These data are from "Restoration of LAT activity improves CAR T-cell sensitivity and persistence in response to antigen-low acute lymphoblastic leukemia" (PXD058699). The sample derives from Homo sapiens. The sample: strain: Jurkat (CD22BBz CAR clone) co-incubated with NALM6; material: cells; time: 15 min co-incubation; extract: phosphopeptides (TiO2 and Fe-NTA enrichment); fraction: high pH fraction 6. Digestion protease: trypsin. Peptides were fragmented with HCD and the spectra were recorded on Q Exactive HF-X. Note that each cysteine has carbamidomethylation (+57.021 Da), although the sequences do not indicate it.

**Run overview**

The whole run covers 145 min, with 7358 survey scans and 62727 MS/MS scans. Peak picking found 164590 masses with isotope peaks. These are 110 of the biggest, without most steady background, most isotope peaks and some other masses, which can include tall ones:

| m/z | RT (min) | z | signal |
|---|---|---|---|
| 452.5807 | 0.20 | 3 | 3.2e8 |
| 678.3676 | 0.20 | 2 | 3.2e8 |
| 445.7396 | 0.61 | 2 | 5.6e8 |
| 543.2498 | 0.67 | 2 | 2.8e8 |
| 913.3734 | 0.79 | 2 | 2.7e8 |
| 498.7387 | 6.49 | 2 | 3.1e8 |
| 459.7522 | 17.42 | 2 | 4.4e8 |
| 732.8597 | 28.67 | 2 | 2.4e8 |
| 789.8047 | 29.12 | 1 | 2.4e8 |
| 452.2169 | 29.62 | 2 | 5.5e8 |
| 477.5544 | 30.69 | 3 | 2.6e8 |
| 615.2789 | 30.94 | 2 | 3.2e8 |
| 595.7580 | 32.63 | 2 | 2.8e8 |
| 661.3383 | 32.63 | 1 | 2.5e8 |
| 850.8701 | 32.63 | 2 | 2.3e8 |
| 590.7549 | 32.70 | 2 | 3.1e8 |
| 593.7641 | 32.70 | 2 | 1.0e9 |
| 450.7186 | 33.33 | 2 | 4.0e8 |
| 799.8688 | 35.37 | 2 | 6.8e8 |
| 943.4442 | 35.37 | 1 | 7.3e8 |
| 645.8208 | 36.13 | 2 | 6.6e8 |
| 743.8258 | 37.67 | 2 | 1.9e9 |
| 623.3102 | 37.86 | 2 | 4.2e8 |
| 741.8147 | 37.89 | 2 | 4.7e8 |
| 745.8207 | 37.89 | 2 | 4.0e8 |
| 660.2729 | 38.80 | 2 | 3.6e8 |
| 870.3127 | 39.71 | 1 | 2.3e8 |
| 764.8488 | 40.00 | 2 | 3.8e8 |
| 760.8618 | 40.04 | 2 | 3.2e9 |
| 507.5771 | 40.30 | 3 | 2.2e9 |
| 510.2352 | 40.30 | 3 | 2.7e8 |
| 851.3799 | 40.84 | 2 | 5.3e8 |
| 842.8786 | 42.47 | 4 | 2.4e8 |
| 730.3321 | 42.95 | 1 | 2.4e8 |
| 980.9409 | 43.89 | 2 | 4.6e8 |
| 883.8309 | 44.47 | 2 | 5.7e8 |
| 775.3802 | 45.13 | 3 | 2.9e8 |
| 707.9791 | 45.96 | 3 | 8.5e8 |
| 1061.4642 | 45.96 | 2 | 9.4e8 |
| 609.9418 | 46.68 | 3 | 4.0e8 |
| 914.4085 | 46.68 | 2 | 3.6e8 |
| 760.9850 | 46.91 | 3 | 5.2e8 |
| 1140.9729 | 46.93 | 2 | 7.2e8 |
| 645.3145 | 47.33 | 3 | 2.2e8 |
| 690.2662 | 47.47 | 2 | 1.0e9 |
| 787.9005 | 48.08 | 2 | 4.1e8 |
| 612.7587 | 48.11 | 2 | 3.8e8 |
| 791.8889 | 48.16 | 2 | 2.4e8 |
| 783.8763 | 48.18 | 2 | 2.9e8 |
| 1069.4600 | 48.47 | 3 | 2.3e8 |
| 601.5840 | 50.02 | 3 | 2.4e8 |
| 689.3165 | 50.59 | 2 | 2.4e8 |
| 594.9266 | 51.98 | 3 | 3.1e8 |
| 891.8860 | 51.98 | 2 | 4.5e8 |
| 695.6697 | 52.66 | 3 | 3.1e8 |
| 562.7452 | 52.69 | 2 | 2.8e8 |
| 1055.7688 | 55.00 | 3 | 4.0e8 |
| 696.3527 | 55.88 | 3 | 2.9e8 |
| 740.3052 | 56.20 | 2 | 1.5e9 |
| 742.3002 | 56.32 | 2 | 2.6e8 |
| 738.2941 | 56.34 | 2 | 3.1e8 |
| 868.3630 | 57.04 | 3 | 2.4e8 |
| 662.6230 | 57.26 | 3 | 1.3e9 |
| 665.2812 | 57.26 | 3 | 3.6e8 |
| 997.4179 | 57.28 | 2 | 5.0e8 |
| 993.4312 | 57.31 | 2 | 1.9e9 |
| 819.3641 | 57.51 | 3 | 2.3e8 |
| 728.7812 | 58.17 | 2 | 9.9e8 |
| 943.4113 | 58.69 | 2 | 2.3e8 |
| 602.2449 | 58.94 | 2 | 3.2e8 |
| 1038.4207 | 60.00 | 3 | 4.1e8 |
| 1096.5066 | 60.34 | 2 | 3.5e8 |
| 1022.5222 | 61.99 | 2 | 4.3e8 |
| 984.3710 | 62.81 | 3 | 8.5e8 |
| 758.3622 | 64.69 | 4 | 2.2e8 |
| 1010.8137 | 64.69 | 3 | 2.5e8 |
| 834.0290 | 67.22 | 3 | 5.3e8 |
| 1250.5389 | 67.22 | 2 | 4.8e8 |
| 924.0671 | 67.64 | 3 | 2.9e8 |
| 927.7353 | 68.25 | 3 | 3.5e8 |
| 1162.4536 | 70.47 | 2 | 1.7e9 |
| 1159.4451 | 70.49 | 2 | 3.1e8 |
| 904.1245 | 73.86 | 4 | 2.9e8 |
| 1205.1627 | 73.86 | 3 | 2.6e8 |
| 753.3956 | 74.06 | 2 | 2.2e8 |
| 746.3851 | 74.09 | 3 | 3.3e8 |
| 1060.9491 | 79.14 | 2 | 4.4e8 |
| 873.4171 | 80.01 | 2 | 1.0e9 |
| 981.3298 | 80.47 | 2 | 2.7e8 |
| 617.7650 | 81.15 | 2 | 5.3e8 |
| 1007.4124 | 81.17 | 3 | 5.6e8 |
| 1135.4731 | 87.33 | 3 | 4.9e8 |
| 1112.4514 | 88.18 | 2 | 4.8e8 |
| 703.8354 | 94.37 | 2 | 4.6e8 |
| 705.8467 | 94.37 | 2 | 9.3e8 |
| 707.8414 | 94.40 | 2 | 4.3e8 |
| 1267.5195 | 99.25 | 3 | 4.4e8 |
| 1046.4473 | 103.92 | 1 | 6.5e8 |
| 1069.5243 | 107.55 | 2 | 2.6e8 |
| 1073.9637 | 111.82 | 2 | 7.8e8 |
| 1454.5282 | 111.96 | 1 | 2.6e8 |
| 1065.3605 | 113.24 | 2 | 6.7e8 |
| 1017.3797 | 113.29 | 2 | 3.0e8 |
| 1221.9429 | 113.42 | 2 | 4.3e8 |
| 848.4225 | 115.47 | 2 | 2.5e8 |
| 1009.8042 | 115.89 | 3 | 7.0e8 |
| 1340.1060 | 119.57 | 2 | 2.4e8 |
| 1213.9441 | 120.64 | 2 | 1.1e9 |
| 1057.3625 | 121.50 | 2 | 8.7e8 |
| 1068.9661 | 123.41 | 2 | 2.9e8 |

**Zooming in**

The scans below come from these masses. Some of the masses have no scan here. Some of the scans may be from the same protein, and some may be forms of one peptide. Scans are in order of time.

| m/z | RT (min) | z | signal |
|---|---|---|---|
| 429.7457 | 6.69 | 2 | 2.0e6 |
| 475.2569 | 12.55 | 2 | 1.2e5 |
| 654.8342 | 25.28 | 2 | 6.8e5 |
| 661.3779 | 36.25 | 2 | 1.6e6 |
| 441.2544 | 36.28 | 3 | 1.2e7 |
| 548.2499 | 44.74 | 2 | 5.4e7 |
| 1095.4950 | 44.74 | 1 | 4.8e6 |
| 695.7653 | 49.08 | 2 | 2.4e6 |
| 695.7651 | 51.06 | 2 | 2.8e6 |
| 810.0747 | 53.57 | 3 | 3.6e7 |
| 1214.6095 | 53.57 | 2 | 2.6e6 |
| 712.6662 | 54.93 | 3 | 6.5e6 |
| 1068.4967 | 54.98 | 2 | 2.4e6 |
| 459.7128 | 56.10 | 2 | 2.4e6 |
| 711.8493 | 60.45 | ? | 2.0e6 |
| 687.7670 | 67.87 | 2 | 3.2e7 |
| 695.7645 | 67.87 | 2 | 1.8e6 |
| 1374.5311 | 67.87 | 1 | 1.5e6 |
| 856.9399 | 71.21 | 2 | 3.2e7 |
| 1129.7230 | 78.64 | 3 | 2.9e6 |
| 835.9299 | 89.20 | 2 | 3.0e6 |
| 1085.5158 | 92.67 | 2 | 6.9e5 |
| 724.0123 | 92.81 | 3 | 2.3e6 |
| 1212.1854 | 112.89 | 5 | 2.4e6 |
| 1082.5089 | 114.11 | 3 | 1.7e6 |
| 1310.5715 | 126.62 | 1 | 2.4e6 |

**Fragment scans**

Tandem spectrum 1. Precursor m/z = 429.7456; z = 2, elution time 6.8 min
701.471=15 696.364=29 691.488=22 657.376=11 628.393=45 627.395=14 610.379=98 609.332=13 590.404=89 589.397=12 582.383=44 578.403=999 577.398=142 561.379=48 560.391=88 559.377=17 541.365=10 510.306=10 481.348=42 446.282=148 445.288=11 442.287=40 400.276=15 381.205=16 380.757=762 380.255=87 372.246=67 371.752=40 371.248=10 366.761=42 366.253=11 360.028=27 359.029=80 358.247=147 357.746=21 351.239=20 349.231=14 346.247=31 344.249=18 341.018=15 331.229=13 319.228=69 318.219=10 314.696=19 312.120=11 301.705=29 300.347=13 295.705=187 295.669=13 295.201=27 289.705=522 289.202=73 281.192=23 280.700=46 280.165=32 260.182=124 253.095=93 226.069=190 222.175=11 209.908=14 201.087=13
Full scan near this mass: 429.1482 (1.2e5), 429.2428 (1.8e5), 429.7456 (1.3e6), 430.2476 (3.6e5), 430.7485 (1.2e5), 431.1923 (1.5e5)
Hits: {"S[+79.9663]LPR[+6.0201]PAK[+4.0251]": 0.99}
Source protein: Neuron navigator 1 (NAV1, Q8NEY1)
Ions assigned: 222.175 is y2, 253.095 is a2, 260.182 is int(PR[+6.0201]), 280.165 is b3-98, 281.192 is y5-17^2+, 289.705 is y5^2+, 319.228 is y3, 346.247 is y6^2+, 380.757 is precursor-98^2+, 442.287 is b4-98, 481.348 is y4, 561.379 is y5-17, 578.403 is y5, 610.379 is b6-98, 691.488 is y6

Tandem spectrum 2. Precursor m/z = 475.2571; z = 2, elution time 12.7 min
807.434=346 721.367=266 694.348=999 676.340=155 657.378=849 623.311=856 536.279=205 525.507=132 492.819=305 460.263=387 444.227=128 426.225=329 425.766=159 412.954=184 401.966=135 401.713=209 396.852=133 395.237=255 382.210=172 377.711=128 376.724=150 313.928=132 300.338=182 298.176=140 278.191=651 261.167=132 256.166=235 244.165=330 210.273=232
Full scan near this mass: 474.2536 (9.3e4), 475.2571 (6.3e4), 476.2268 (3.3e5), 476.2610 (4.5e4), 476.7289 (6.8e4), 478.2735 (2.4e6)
Hits: {"AALASEEPR[+6.0201]": 0.99}
Source protein: Nesprin-3 (SYNE3, Q6ZMZ3)
Ions assigned: 256.166 is b3, 261.167 is y2-17, 278.191 is y2, 536.279 is y4, 623.311 is y5, 676.340 is y6-18, 694.348 is y6, 807.434 is y7

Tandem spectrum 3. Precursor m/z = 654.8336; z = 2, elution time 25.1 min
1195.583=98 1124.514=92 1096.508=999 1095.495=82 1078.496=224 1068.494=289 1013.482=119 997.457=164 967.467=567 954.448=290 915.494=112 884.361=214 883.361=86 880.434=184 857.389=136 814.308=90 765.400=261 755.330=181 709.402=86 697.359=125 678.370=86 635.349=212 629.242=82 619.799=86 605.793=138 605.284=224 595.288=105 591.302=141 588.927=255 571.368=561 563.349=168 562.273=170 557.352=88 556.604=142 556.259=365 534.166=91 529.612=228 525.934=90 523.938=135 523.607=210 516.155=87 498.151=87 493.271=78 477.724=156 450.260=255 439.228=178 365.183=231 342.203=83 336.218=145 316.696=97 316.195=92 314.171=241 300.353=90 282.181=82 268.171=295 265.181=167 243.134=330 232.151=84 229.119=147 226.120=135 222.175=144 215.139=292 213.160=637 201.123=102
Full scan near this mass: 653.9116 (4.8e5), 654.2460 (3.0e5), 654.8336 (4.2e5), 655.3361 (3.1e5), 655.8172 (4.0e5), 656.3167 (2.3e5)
Hits: {"LVESDSDINANK[+4.0251]": 0.99}
Source protein: Neuron navigator 1 (NAV1, Q8NEY1)
Ions assigned: 213.160 is b2, 265.181 is y2, 336.218 is y3, 342.203 is b3, 450.260 is y4, 563.349 is y5, 678.370 is y6, 765.400 is y7, 880.434 is y8, 967.467 is y9, 1078.496 is y10-18, 1096.508 is y10, 1195.583 is y11

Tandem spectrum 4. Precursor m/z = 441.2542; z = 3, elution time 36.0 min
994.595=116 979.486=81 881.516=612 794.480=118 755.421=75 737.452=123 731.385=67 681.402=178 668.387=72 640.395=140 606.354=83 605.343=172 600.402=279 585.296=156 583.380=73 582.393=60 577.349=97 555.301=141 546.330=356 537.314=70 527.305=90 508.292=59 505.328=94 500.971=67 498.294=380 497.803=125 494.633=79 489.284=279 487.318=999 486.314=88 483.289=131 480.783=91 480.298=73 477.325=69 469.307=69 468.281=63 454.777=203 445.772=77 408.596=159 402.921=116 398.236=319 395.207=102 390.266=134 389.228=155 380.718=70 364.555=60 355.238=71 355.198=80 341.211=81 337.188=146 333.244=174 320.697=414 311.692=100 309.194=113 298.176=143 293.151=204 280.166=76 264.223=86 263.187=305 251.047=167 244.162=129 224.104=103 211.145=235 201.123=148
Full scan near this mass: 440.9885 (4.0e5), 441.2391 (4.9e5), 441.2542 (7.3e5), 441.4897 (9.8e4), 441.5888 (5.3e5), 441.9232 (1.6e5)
Hits: {"K[+4.0251]PISLGHPGS[+79.9663]LK[+4.0251]": 0.99}
Source protein: Neuron navigator 1 (NAV1, Q8NEY1)
Ions assigned: 201.123 is int(IS), 211.145 is int(PI), 244.162 is y5-98^2+, 263.187 is b5-18^2+, 264.223 is y2, 280.166 is int(PIS-18), 293.151 is y5^2+, 298.176 is int(PIS), 333.244 is y3-98, 390.266 is y4-98, 395.207 is int(SLGH), 408.596 is precursor-98^3+, 468.281 is int(PISLG), 480.783 is b10-98^2+, 487.318 is y5-98, 497.803 is y10-98^2+, 546.330 is y11-98^2+, 582.393 is b6-18, 583.380 is b6-17, 585.296 is y5, 600.402 is b6, 605.343 is int(PISLGH), 681.402 is y7-98, 737.452 is b7, 794.480 is y8-98, 881.516 is y9-98, 979.486 is y9, 994.595 is y10-98

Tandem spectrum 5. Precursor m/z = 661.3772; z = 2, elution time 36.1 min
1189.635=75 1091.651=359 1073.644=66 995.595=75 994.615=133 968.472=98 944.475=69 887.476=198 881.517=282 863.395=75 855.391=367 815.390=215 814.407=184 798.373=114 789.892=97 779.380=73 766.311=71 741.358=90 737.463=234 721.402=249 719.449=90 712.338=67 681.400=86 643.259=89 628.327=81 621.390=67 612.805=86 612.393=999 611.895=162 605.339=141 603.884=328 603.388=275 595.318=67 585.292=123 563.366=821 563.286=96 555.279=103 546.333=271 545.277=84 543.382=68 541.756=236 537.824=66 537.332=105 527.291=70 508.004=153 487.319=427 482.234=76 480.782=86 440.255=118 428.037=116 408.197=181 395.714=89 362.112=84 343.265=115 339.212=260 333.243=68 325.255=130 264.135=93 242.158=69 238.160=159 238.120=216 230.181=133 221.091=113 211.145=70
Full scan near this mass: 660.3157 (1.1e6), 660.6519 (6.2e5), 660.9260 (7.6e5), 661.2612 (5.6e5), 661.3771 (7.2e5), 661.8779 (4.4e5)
Hits: {"K[+4.0251]PISLGHPGS[+79.9663]LK[+4.0251]": 0.99}
Source protein: Neuron navigator 1 (NAV1, Q8NEY1)
Ions assigned: 230.181 is b2, 325.255 is b3-18, 333.243 is y3-98, 343.265 is b3, 480.782 is b10-98^2+, 487.319 is y5-98, 543.382 is b5, 546.333 is y11-98^2+, 585.292 is y5, 595.318 is y11^2+, 605.339 is int(PISLGH), 612.393 is precursor-98^2+, 681.400 is y7-98, 719.449 is b7-18, 737.463 is b7, 779.380 is y7, 881.517 is y9-98, 1073.644 is b11-98, 1091.651 is y11-98, 1189.635 is y11

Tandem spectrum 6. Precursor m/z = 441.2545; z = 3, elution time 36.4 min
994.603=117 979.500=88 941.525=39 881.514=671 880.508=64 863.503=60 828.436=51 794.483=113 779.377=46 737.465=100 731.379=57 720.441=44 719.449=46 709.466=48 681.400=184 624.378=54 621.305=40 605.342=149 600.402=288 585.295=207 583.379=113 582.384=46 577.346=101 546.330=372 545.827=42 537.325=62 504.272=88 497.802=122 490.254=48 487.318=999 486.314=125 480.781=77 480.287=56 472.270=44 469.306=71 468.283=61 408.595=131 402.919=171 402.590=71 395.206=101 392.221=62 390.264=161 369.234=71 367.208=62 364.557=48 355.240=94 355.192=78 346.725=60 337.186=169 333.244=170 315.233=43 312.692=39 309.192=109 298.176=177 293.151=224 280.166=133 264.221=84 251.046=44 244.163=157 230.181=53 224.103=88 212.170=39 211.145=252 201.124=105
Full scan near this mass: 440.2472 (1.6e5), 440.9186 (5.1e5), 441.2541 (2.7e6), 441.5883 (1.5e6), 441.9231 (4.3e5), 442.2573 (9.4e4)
The same precursor as scan 4 and at about the same time. Recurring here: that scan's b6, b7, y2, y5, y5^2+ and y9.
Hits: {"K[+4.0251]PISLGHPGS[+79.9663]LK[+4.0251]": 0.99}
Source protein: Neuron navigator 1 (NAV1, Q8NEY1)
Ions assigned: 201.124 is int(IS), 211.145 is int(PI), 212.170 is b2-18, 230.181 is b2, 244.163 is y5-98^2+, 264.221 is y2, 280.166 is int(PIS-18), 293.151 is y5^2+, 298.176 is int(PIS), 312.692 is y6-98^2+, 333.244 is y3-98, 369.234 is b7^2+, 390.264 is y4-98, 395.206 is int(SLGH), 408.595 is precursor-98^3+, 468.283 is int(PISLG), 480.781 is b10-98^2+, 487.318 is y5-98, 490.254 is y9^2+, 497.802 is y10-98^2+, 537.325 is b11-98^2+, 546.330 is y11-98^2+, 583.379 is b6-17, 585.295 is y5, 600.402 is b6, 605.342 is int(PISLGH), 624.378 is y6-98, 681.400 is y7-98, 709.466 is a7, 719.449 is b7-18, 720.441 is b7-17, 737.465 is b7, 779.377 is y7, 794.483 is y8-98, 881.514 is y9-98, 979.500 is y9, 994.603 is y10-98

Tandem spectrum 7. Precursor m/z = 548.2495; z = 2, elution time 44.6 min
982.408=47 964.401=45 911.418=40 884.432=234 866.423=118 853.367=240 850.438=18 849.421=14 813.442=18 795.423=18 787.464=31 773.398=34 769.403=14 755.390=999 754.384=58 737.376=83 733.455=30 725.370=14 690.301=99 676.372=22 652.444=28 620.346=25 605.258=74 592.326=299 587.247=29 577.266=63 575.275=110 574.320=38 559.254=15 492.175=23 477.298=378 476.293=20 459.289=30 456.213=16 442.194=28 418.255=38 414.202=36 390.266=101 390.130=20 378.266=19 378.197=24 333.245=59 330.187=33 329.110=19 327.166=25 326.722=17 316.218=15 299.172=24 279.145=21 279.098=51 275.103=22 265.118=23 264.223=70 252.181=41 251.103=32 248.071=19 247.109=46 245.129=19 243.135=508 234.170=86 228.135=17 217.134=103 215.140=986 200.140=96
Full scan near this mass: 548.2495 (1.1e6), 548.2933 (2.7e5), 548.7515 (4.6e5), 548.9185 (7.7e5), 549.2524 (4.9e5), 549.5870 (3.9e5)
Hits: {"LEYDSGS[+79.9663]LK[+4.0251]": 0.90, "LEYDS[+79.9663]GSLK[+4.0251]": 0.05}
Source protein: Neuron navigator 1 (NAV1, Q8NEY1)
Ions assigned, assuming the first: 215.140 is a2, 243.135 is b2, 251.103 is int(YD-28), 264.223 is y2, 279.098 is int(YD), 333.245 is y3-98, 390.266 is y4-98, 477.298 is y5-98, 575.275 is y5, 592.326 is y6-98, 690.301 is y6, 755.390 is y7-98, 853.367 is y7, 884.432 is y8-98, 964.401 is y8-18, 982.408 is y8

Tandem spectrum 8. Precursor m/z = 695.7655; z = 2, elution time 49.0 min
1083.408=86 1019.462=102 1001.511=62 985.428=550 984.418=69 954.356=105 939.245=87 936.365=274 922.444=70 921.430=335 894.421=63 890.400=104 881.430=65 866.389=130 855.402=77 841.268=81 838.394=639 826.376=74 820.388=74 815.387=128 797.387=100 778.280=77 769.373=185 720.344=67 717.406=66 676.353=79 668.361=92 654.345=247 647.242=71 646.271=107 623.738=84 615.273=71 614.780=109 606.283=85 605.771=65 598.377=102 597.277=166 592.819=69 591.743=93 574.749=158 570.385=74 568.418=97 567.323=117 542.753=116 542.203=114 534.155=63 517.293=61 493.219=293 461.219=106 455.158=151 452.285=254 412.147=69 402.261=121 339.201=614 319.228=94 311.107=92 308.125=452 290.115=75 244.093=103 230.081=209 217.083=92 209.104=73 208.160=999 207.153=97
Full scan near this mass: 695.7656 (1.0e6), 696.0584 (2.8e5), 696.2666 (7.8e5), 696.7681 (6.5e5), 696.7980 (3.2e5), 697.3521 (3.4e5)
Hits: {"SGYM[+15.9949]S[+79.9663]DSDLMGK[+4.0251]": 0.98}
Source protein: Neuron navigator 1 (NAV1, Q8NEY1)
Ions assigned: 208.160 is y2, 290.115 is b3-18, 308.125 is b3, 311.107 is int(YM[+15.9949]), 339.201 is y3, 452.285 is y4, 455.158 is b4, 493.219 is y9-98^2+, 542.203 is y9^2+, 574.749 is y10-98^2+, 591.743 is y10-64^2+, 623.738 is y10^2+, 654.345 is y6, 769.373 is y7, 838.394 is y8-98, 841.268 is b8-98, 936.365 is y8, 939.245 is b8, 954.356 is b9-98, 985.428 is y9-98, 1083.408 is y9

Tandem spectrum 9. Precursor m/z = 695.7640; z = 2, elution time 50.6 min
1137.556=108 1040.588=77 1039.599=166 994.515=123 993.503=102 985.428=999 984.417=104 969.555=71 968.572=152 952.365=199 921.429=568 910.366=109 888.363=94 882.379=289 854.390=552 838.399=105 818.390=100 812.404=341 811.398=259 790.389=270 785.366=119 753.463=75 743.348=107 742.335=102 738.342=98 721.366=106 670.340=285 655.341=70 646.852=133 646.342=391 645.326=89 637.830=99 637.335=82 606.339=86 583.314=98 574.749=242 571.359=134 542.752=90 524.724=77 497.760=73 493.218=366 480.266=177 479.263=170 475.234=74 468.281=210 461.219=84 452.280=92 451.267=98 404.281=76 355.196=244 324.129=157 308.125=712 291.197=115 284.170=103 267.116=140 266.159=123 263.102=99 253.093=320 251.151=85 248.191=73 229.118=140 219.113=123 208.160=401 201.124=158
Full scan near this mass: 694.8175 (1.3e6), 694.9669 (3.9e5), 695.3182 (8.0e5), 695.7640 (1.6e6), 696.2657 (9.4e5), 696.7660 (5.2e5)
Hits: {"SGYMS[+79.9663]DSDLM[+15.9949]GK[+4.0251]": 0.99}
Source protein: Neuron navigator 1 (NAV1, Q8NEY1)
Ions assigned: 208.160 is y2, 291.197 is y3-64, 308.125 is b3, 355.196 is y3, 404.281 is y4-64, 468.281 is y4, 493.218 is y9-98^2+, 574.749 is y10-98^2+, 606.339 is y6-64, 670.340 is y6, 721.366 is y7-64, 785.366 is y7, 854.390 is y8-98, 888.363 is y8-64, 952.365 is y8, 985.428 is y9-98

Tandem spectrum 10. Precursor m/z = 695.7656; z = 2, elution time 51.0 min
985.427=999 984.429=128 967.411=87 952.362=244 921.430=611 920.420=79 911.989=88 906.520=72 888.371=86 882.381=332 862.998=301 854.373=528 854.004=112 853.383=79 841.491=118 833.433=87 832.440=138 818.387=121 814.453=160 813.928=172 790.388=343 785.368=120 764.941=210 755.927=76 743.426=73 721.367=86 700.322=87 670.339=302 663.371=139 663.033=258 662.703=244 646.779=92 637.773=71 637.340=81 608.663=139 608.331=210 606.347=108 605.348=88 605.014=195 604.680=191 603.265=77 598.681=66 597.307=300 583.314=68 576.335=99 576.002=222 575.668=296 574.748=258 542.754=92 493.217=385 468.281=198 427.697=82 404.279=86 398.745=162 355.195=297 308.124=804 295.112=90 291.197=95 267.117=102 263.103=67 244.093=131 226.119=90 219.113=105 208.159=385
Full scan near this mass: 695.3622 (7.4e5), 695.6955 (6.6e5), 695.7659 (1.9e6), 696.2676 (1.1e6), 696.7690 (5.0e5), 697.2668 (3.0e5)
The same precursor as scan 9 and at about the same time. Shared peaks include scan 9's b3, y2, y3, y4, y6, y7 and y8.
Hits: {"SGYMS[+79.9663]DSDLM[+15.9949]GK[+4.0251]": 0.99}
Source protein: Neuron navigator 1 (NAV1, Q8NEY1)
Ions assigned: 208.159 is y2, 291.197 is y3-64, 308.124 is b3, 355.195 is y3, 404.279 is y4-64, 427.697 is y8-98^2+, 468.281 is y4, 493.217 is y9-98^2+, 574.748 is y10-98^2+, 583.314 is y5, 603.265 is y11-98^2+, 646.779 is precursor-98^2+, 670.339 is y6, 721.367 is y7-64, 785.368 is y7, 888.371 is y8-64, 952.362 is y8, 985.427 is y9-98

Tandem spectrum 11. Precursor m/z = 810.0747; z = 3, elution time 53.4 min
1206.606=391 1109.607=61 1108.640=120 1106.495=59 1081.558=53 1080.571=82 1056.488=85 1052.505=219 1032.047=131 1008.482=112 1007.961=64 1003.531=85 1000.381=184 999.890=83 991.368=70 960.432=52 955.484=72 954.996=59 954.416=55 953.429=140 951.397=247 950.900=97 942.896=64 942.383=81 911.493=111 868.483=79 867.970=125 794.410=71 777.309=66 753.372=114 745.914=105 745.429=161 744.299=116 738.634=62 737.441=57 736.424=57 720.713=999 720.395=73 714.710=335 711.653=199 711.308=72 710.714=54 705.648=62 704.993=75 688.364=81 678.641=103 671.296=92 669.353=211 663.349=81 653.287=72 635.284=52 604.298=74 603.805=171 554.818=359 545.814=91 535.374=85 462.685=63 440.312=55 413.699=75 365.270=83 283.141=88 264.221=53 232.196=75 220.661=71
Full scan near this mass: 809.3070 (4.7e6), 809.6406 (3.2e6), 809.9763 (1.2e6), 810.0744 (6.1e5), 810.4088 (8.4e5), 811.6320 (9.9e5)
Hits: {"VAPGPSSGSTPGQVPGSSALSS[+79.9663]PR[+6.0201]R[+6.0201]": 0.60, "VAPGPSSGSTPGQVPGSS[+79.9663]ALSSPR[+6.0201]R[+6.0201]": 0.10, "VAPGPSSGSTPGQVPGS[+79.9663]SALSSPR[+6.0201]R[+6.0201]": 0.10, "VAPGPSSGSTPGQVPGSSALS[+79.9663]SPR[+6.0201]R[+6.0201]": 0.10}
Source protein: Neuron navigator 1 (NAV1, Q8NEY1)
Ions assigned, assuming the first: 220.661 is y3^2+, 283.141 is int(PGQ), 440.312 is y3, 554.818 is y11-98^2+, 603.805 is y11^2+, 745.429 is y15-98^2+, 753.372 is y23^3+, 794.410 is y15^2+, 867.970 is y18-98^2+, 911.493 is y19-98^2+, 954.996 is y20-98^2+, 1003.531 is y21-98^2+, 1032.047 is y22-98^2+, 1052.505 is y21^2+, 1080.571 is y23-98^2+, 1106.495 is b13-17, 1108.640 is y11-98, 1206.606 is y11

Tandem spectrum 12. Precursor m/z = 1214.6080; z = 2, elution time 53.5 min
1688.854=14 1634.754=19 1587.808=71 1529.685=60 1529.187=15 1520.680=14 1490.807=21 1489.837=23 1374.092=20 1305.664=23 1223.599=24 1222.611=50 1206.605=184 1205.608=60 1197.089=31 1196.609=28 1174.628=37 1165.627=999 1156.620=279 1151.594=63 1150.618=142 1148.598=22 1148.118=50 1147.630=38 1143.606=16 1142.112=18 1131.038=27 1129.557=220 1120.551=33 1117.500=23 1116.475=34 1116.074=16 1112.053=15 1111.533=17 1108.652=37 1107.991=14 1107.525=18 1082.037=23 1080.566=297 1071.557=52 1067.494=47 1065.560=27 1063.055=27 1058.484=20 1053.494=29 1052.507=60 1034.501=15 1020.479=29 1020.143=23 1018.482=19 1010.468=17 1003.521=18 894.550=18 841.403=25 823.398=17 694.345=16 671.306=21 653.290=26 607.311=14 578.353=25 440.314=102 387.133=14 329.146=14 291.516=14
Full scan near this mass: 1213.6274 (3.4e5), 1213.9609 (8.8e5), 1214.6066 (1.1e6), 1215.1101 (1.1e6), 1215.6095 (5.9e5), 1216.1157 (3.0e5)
Hits: {"VAPGPSSGSTPGQVPGSSALSS[+79.9663]PR[+6.0201]R[+6.0201]": 0.85, "something else": 0.15}
Source protein: Neuron navigator 1 (NAV1, Q8NEY1)
Ions assigned: 329.146 is int(GPSS), 440.314 is y3, 607.311 is y4, 694.345 is y5, 823.398 is b10-18, 841.403 is b10, 1003.521 is y21-98^2+, 1052.507 is y21^2+, 1080.566 is y23-98^2+, 1116.074 is y24-98^2+, 1120.551 is y23-18^2+, 1129.557 is y23^2+, 1165.627 is precursor-98^2+, 1205.608 is precursor-18^2+, 1206.605 is y11, 1222.611 is b14, 1305.664 is y12, 1489.837 is y15-98, 1587.808 is y15, 1688.854 is y16

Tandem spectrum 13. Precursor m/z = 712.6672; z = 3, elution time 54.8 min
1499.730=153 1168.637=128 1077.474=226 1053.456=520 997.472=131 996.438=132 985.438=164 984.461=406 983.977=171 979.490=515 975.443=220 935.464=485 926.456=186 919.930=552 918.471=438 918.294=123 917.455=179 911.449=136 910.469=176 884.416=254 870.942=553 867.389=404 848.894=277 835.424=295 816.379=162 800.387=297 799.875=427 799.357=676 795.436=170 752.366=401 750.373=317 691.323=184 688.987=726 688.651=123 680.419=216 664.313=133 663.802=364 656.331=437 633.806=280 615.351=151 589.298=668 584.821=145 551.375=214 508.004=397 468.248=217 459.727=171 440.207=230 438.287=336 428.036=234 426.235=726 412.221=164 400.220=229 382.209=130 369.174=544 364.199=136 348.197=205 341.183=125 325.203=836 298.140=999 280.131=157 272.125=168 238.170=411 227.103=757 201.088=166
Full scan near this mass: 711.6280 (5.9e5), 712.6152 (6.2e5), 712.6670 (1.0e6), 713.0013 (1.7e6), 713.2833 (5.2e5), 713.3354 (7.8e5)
Hits: {"APEAAVSEDGK[+4.0251]S[+79.9663]DDELLSSK[+4.0251]": 0.99}
Source protein: Neuron navigator 1 (NAV1, Q8NEY1)
Ions assigned: 201.088 is int(EA), 227.103 is int(PE), 238.170 is y2, 272.125 is int(EAA), 280.131 is b3-18, 298.140 is b3, 325.203 is y3, 341.183 is a4, 369.174 is b4, 412.221 is a5, 438.287 is y4, 440.207 is b5, 468.248 is int(PEAAV), 551.375 is y5, 584.821 is y11-98^2+, 633.806 is y11^2+, 680.419 is y6, 688.987 is y19^3+, 691.323 is y12^2+, 750.373 is y14-98^2+, 795.436 is y7, 799.357 is y14^2+, 835.424 is y16-98^2+, 848.894 is y15^2+, 870.942 is y17-98^2+, 884.416 is y16^2+, 910.469 is y8, 919.930 is y17^2+, 935.464 is y18-98^2+, 975.443 is y18-18^2+, 979.490 is y9-98, 983.977 is y19-98^2+, 984.461 is y18^2+, 1077.474 is y9, 1168.637 is y11-98, 1499.730 is y14-98

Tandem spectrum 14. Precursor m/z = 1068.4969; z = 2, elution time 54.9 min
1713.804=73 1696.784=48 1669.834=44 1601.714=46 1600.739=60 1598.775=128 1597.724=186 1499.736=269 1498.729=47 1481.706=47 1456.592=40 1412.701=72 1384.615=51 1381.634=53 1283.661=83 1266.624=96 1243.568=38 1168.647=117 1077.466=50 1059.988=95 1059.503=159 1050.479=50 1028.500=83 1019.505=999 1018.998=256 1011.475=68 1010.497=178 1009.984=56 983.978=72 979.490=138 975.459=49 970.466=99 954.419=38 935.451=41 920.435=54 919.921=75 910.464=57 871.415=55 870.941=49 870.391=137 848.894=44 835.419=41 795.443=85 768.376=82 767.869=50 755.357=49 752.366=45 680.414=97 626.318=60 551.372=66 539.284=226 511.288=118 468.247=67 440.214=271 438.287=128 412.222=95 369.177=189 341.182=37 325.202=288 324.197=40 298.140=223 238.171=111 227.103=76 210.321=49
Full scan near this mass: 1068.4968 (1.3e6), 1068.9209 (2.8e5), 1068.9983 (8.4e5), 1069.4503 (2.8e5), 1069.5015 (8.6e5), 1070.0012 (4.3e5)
Same neutral mass as scan 13, in a different charge state and at about the same time. Recurring here: scan 13's y4, y5, y6, y7, y8, y9, y15^2+ and y17^2+.
Hits: {"APEAAVSEDGK[+4.0251]S[+79.9663]DDELLSSK[+4.0251]": 0.99}
Source protein: Neuron navigator 1 (NAV1, Q8NEY1)
Ions assigned: 227.103 is int(PE), 238.171 is y2, 298.140 is b3, 325.202 is y3, 341.182 is a4, 369.177 is b4, 412.222 is a5, 438.287 is y4, 440.214 is b5, 468.247 is int(PEAAV), 511.288 is a6, 539.284 is b6, 551.372 is y5, 626.318 is b7, 680.414 is y6, 755.357 is b8, 795.443 is y7, 835.419 is y16-98^2+, 848.894 is y15^2+, 870.391 is b9, 870.941 is y17-98^2+, 910.464 is y8, 919.921 is y17^2+, 935.451 is y18-98^2+, 975.459 is y18-18^2+, 979.490 is y9-98, 983.978 is y19-98^2+, 1019.505 is precursor-98^2+, 1059.503 is precursor-18^2+, 1059.988 is precursor-17^2+, 1077.466 is y9, 1168.647 is y11-98, 1243.568 is b13-98, 1266.624 is y11, 1283.661 is y12-98, 1381.634 is y12, 1412.701 is y13-98, 1456.592 is b14, 1499.736 is y14-98, 1597.724 is y14, 1600.739 is b16-98, 1669.834 is y16-98, 1696.784 is y15, 1713.804 is b17-98

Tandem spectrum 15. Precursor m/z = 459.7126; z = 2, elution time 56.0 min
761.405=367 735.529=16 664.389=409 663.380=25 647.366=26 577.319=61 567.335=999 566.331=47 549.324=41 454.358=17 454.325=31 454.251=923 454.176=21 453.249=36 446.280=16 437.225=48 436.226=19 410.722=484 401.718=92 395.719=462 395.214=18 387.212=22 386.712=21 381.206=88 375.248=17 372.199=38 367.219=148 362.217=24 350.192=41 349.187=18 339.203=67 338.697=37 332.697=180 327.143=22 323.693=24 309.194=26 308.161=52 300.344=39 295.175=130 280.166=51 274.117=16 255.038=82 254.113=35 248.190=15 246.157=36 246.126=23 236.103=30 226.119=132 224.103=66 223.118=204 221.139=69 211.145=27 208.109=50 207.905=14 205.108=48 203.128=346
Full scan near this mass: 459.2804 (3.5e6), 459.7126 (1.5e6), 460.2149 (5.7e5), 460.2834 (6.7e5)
Hits: {"SS[+79.9663]PLSWR[+6.0201]": 0.75, "S[+79.9663]SPLSWR[+6.0201]": 0.20}
Source protein: Neuron navigator 1 (NAV1, Q8NEY1)
Ions assigned, assuming the first: 211.145 is int(PL), 246.126 is int(SW-28), 254.113 is b3-98, 255.038 is b2, 274.117 is int(SW), 323.693 is y5-18^2+, 332.697 is y5^2+, 350.192 is y2-17, 367.219 is y2, 410.722 is precursor-98^2+, 437.225 is y3-17, 454.251 is y3, 549.324 is y4-18, 567.335 is y4, 647.366 is y5-17, 664.389 is y5

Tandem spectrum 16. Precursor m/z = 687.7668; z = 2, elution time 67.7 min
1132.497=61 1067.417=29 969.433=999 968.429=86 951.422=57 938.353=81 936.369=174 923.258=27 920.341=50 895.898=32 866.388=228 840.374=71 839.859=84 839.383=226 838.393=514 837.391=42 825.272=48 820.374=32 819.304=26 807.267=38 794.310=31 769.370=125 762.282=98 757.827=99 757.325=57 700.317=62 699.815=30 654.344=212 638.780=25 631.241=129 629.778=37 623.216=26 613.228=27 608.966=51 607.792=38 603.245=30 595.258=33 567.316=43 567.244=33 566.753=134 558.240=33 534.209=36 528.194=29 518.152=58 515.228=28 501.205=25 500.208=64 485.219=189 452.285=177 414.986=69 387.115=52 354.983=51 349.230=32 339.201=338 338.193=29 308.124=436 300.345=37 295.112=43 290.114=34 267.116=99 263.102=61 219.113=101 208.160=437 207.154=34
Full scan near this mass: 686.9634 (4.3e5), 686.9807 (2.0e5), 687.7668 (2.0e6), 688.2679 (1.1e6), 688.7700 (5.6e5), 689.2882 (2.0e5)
Against scan 9, this peptide measures about 15.99 Da lighter. The peaks in common include that scan's b3 and y2. Moved by the same mass: that scan's y3 to 339.201, y4 to 452.285, y6 to 654.344, y7 to 769.370, y8 to 936.369.
Hits: {"SGYMS[+79.9663]DSDLMGK[+4.0251]": 0.99}
Source protein: Neuron navigator 1 (NAV1, Q8NEY1)
Ions assigned: 208.160 is y2, 267.116 is int(YM-28), 290.114 is b3-18, 295.112 is int(YM), 308.124 is b3, 339.201 is y3, 452.285 is y4, 485.219 is y9-98^2+, 534.209 is y9^2+, 566.753 is y10-98^2+, 567.316 is y5, 595.258 is y11-98^2+, 623.216 is b6-98, 638.780 is precursor-98^2+, 654.344 is y6, 769.370 is y7, 825.272 is b8-98, 838.393 is y8-98, 923.258 is b8, 936.369 is y8, 938.353 is b9-98, 969.433 is y9-98, 1067.417 is y9, 1132.497 is y10-98

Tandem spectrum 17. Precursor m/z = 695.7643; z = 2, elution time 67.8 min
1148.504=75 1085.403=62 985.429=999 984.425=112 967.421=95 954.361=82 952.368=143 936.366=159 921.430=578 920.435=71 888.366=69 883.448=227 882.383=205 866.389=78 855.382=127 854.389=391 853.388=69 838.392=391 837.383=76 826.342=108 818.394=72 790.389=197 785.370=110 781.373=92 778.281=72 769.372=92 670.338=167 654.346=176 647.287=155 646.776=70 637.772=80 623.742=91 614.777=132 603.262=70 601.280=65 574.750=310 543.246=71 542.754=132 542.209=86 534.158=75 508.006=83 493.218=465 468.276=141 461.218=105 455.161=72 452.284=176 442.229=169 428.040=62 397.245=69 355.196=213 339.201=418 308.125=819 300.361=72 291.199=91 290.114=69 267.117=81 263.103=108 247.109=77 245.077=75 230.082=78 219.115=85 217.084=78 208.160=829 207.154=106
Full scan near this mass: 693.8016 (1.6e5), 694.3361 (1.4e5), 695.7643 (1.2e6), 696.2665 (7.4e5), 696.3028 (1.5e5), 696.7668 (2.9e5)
Same precursor as scan 8, but 19 min later. Recurring here: scan 8's y2, y3, y4, y6, y7, y8, y9^2+ and y10^2+.
Hits: {"SGYM[+15.9949]S[+79.9663]DSDLMGK[+4.0251]": 0.90, "SGYMS[+79.9663]DSDLM[+15.9949]GK[+4.0251]": 0.05}
Source protein: Neuron navigator 1 (NAV1, Q8NEY1)
Ions assigned, assuming the first: 208.160 is y2, 290.114 is b3-18, 308.125 is b3, 339.201 is y3, 452.284 is y4, 455.161 is b4, 493.218 is y9-98^2+, 542.209 is y9^2+, 574.750 is y10-98^2+, 603.262 is y11-98^2+, 623.742 is y10^2+, 646.776 is precursor-98^2+, 654.346 is y6, 769.372 is y7, 838.392 is y8-98, 936.366 is y8, 954.361 is b9-98, 985.429 is y9-98, 1085.403 is b10-98

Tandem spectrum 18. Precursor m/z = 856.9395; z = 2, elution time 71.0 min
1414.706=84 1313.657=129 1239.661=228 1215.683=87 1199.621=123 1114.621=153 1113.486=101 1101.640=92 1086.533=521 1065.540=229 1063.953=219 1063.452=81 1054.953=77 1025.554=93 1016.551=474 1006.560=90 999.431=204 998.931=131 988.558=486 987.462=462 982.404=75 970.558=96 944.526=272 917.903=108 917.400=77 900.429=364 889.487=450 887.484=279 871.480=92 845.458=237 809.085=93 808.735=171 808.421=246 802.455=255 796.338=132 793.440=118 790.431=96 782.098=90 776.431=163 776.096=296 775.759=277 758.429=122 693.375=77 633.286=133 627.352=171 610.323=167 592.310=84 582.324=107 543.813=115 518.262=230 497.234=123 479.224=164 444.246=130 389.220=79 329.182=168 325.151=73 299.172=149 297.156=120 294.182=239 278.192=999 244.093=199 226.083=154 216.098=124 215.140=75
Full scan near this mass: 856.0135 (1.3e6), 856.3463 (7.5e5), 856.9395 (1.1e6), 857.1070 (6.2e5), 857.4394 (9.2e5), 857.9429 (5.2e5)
Hits: {"GQLTNIVSPTAATT[+79.9663]PR[+6.0201]": 0.80, "GQLTNIVSPTAAT[+79.9663]TPR[+6.0201]": 0.10, "something else": 0.10}
Source protein: Neuron navigator 1 (NAV1, Q8NEY1)
Ions assigned, assuming the first: 215.140 is int(LT), 216.098 is int(TN), 278.192 is y2, 299.172 is b3, 329.182 is int(LTN), 497.234 is b5-17, 610.323 is b6-17, 627.352 is b6, 802.455 is y8-98, 889.487 is y9-98, 900.429 is y8, 987.462 is y9, 988.558 is y10-98, 1086.533 is y10, 1101.640 is y11-98, 1199.621 is y11, 1215.683 is y12-98, 1313.657 is y12, 1414.706 is y13

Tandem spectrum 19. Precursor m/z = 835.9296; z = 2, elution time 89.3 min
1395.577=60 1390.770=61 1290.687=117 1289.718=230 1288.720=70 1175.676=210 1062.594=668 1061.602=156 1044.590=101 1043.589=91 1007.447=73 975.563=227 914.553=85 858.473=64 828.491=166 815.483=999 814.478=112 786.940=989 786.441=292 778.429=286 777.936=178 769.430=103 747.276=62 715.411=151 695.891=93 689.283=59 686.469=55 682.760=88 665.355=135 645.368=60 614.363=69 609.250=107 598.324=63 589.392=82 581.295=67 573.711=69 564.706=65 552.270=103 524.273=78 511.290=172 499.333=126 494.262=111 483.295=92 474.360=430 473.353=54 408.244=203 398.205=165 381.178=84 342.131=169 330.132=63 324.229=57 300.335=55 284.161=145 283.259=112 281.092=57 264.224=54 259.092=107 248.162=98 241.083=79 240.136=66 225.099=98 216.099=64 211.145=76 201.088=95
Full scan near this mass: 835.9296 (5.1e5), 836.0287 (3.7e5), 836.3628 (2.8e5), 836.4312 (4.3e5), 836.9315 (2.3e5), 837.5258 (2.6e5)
Hits: {"S[+79.9663]LTNLSFLTDSEK[+4.0251]K[+4.0251]": 0.99}
Source protein: Neuron navigator 1 (NAV1, Q8NEY1)
Ions assigned: 216.099 is int(TN), 281.092 is b2, 283.259 is y2, 284.161 is b3-98, 398.205 is b4-98, 499.333 is y4, 511.290 is b5-98, 598.324 is b6-98, 614.363 is y5, 645.368 is y11^2+, 695.891 is y12^2+, 715.411 is y6, 786.940 is precursor-98^2+, 828.491 is y7, 858.473 is b8-98, 975.563 is y8, 1044.590 is y9-18, 1062.594 is y9, 1175.676 is y10, 1289.718 is y11, 1390.770 is y12

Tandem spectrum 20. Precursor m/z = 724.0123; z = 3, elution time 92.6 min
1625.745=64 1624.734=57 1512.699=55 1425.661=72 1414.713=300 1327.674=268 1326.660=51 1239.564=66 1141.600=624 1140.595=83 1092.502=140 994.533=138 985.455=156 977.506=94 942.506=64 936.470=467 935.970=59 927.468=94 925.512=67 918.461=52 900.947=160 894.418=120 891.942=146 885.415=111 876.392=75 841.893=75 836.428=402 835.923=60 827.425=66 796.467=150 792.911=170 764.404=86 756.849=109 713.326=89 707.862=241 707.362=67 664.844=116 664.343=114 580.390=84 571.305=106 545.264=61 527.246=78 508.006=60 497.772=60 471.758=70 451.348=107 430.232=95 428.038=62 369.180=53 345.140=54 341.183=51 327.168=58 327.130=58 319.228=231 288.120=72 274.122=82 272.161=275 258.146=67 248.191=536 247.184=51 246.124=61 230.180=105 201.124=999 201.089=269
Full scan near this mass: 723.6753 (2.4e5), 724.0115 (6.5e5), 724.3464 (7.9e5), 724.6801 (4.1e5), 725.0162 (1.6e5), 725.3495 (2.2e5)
Hits: {"SLAESGLSWFS[+79.9663]ESEEK[+4.0251]APK[+4.0251]": 0.99}
Source protein: Neuron navigator 1 (NAV1, Q8NEY1)
Ions assigned: 201.089 is int(AE), 201.124 is b2, 230.180 is y2-18, 248.191 is y2, 258.146 is int(SGL), 272.161 is b3, 288.120 is int(AES), 319.228 is y3, 345.140 is int(AESG), 451.348 is y4, 497.772 is y9-98^2+, 527.246 is b6-18, 545.264 is b6, 571.305 is y10-98^2+, 580.390 is y5, 664.343 is y11-98^2+, 664.844 is y11-98^2+ M+1, 707.862 is y12-98^2+, 713.326 is y11^2+, 756.849 is y12^2+, 764.404 is y13-98^2+, 792.911 is y14-98^2+, 796.467 is y7, 836.428 is y15-98^2+, 841.893 is y14^2+, 885.415 is y15^2+, 900.947 is y16-98^2+, 925.512 is y8, 936.470 is y17-98^2+, 985.455 is y17^2+, 994.533 is y9-98, 1092.502 is y9, 1141.600 is y10-98, 1239.564 is y10, 1327.674 is y11-98, 1414.713 is y12-98, 1425.661 is y11, 1512.699 is y12

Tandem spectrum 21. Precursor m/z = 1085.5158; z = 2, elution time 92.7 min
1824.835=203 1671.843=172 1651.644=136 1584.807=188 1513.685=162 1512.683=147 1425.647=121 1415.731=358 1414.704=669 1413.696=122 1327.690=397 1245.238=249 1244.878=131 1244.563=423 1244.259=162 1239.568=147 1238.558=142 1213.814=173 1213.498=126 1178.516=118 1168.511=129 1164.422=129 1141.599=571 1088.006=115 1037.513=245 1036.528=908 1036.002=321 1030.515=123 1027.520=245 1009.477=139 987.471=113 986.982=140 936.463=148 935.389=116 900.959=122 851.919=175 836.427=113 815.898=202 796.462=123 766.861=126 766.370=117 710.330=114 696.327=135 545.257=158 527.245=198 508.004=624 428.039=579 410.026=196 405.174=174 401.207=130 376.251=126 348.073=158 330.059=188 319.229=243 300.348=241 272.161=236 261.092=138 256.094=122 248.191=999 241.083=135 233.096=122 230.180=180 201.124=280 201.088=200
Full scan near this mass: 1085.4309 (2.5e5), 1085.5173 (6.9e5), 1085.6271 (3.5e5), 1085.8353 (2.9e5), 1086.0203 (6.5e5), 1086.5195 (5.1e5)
The same neutral mass as scan 20, in a different charge state and at about the same time. The peaks in common include that scan's b3, b6, y2, y3, y7, y10, y11 and y12.
Hits: {"SLAESGLSWFS[+79.9663]ESEEK[+4.0251]APK[+4.0251]": 0.75, "SLAESGLSWFSES[+79.9663]EEK[+4.0251]APK[+4.0251]": 0.25}
Source protein: Neuron navigator 1 (NAV1, Q8NEY1)
Ions assigned, assuming the first: 201.088 is int(AE), 201.124 is b2, 230.180 is y2-18, 248.191 is y2, 272.161 is b3, 319.229 is y3, 401.207 is b4, 527.245 is b6-18, 545.257 is b6, 796.462 is y7, 836.427 is y15-98^2+, 900.959 is y16-98^2+, 936.463 is y17-98^2+, 1036.528 is precursor-98^2+, 1141.599 is y10-98, 1239.568 is y10, 1327.690 is y11-98, 1414.704 is y12-98, 1425.647 is y11, 1512.683 is y12, 1513.685 is y12 M+1, 1584.807 is y14-98, 1671.843 is y15-98, 1824.835 is b17-98

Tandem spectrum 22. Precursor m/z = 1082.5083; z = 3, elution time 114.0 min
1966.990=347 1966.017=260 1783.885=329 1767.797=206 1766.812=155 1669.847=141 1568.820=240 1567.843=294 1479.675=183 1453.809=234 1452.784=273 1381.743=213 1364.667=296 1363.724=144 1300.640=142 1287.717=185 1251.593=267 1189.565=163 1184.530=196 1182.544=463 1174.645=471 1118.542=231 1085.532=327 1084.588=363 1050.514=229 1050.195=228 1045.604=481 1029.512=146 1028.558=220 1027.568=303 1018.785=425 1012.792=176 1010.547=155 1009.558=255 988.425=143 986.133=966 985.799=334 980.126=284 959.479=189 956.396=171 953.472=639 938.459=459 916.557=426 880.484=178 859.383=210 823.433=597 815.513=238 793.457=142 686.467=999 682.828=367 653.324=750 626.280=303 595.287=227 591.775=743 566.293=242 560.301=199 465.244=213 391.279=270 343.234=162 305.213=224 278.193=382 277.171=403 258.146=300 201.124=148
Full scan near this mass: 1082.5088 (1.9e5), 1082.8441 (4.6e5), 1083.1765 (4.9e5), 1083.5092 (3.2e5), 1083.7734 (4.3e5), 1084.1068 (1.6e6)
Hits: {"SLGLALTHSFGPSLADTDLS[+79.9663]PM[+15.9949]DGISTCGPK[+4.0251]": 0.99}
Source protein: Neuron navigator 1 (NAV1, Q8NEY1)
Ions assigned: 201.124 is b2, 258.146 is b3, 305.213 is y3, 465.244 is y4, 566.293 is y5, 591.775 is y11^2+, 626.280 is y12-98^2+, 653.324 is y6, 682.828 is y13-98^2+, 793.457 is b8, 823.433 is y8, 880.484 is b9, 938.459 is y9, 1009.558 is b10-18, 1027.568 is b10, 1084.588 is b11, 1118.542 is y11-64, 1182.544 is y11, 1363.724 is b14-18, 1364.667 is y13-98, 1381.743 is b14, 1452.784 is b15, 1479.675 is y14-98, 1766.812 is y17-98, 1783.885 is b18, 1966.017 is b20-98

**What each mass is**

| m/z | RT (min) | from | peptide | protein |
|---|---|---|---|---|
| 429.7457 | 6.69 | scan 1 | S[+79.9663]LPR[+6.0201]PAK[+4.0251] | NAV1 |
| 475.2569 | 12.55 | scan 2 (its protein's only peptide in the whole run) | AALASEEPR[+6.0201] | SYNE3 (rests on one peptide) |
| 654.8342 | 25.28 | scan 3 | LVESDSDINANK[+4.0251] | NAV1 |
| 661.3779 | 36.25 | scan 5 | K[+4.0251]PISLGHPGS[+79.9663]LK[+4.0251] | NAV1 |
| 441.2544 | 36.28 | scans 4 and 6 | K[+4.0251]PISLGHPGS[+79.9663]LK[+4.0251] | NAV1 |
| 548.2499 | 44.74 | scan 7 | LEYDSGS[+79.9663]LK[+4.0251] (site uncertain) | NAV1 |
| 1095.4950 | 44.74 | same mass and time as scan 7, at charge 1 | LEYDSGS[+79.9663]LK[+4.0251] (site uncertain) | NAV1 |
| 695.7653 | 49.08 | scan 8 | SGYM[+15.9949]S[+79.9663]DSDLMGK[+4.0251] | NAV1 |
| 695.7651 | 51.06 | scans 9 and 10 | SGYMS[+79.9663]DSDLM[+15.9949]GK[+4.0251] | NAV1 |
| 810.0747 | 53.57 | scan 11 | VAPGPSSGSTPGQVPGSSALSS[+79.9663]PR[+6.0201]R[+6.0201] (site uncertain) | NAV1 |
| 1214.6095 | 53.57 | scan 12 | VAPGPSSGSTPGQVPGSSALSS[+79.9663]PR[+6.0201]R[+6.0201] | NAV1 |
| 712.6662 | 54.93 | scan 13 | APEAAVSEDGK[+4.0251]S[+79.9663]DDELLSSK[+4.0251] | NAV1 |
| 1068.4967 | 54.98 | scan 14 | APEAAVSEDGK[+4.0251]S[+79.9663]DDELLSSK[+4.0251] | NAV1 |
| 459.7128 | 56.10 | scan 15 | SS[+79.9663]PLSWR[+6.0201] (site uncertain) | NAV1 |
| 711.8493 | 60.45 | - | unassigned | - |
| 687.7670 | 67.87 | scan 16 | SGYMS[+79.9663]DSDLMGK[+4.0251] | NAV1 |
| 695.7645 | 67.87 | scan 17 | SGYM[+15.9949]S[+79.9663]DSDLMGK[+4.0251] (site uncertain) | NAV1 |
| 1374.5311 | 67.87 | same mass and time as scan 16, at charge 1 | SGYMS[+79.9663]DSDLMGK[+4.0251] | NAV1 |
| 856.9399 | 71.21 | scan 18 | GQLTNIVSPTAATT[+79.9663]PR[+6.0201] (site uncertain) | NAV1 |
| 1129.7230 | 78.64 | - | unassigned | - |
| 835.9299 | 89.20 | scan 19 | S[+79.9663]LTNLSFLTDSEK[+4.0251]K[+4.0251] | NAV1 |
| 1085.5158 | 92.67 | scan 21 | SLAESGLSWFS[+79.9663]ESEEK[+4.0251]APK[+4.0251] (site uncertain) | NAV1 |
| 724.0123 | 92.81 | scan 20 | SLAESGLSWFS[+79.9663]ESEEK[+4.0251]APK[+4.0251] | NAV1 |
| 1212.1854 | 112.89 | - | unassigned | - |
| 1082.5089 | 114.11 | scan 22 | SLGLALTHSFGPSLADTDLS[+79.9663]PM[+15.9949]DGISTCGPK[+4.0251] | NAV1 |
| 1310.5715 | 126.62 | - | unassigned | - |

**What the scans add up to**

- Scans 1, 3, 4, 5, 6, 7, 8, 9, 10, 11, 12, 13, 14, 15, 16, 17, 18, 19, 20, 21 and 22: 12 peptides of Neuron navigator 1 (NAV1, Q8NEY1). These scans cover residues 90-103, 188-207, 311-317, 387-398, 464-482, 484-492, 519-530, 672-678, 993-1008, 1361-1416 and 1698-1709 of its 1877 residues.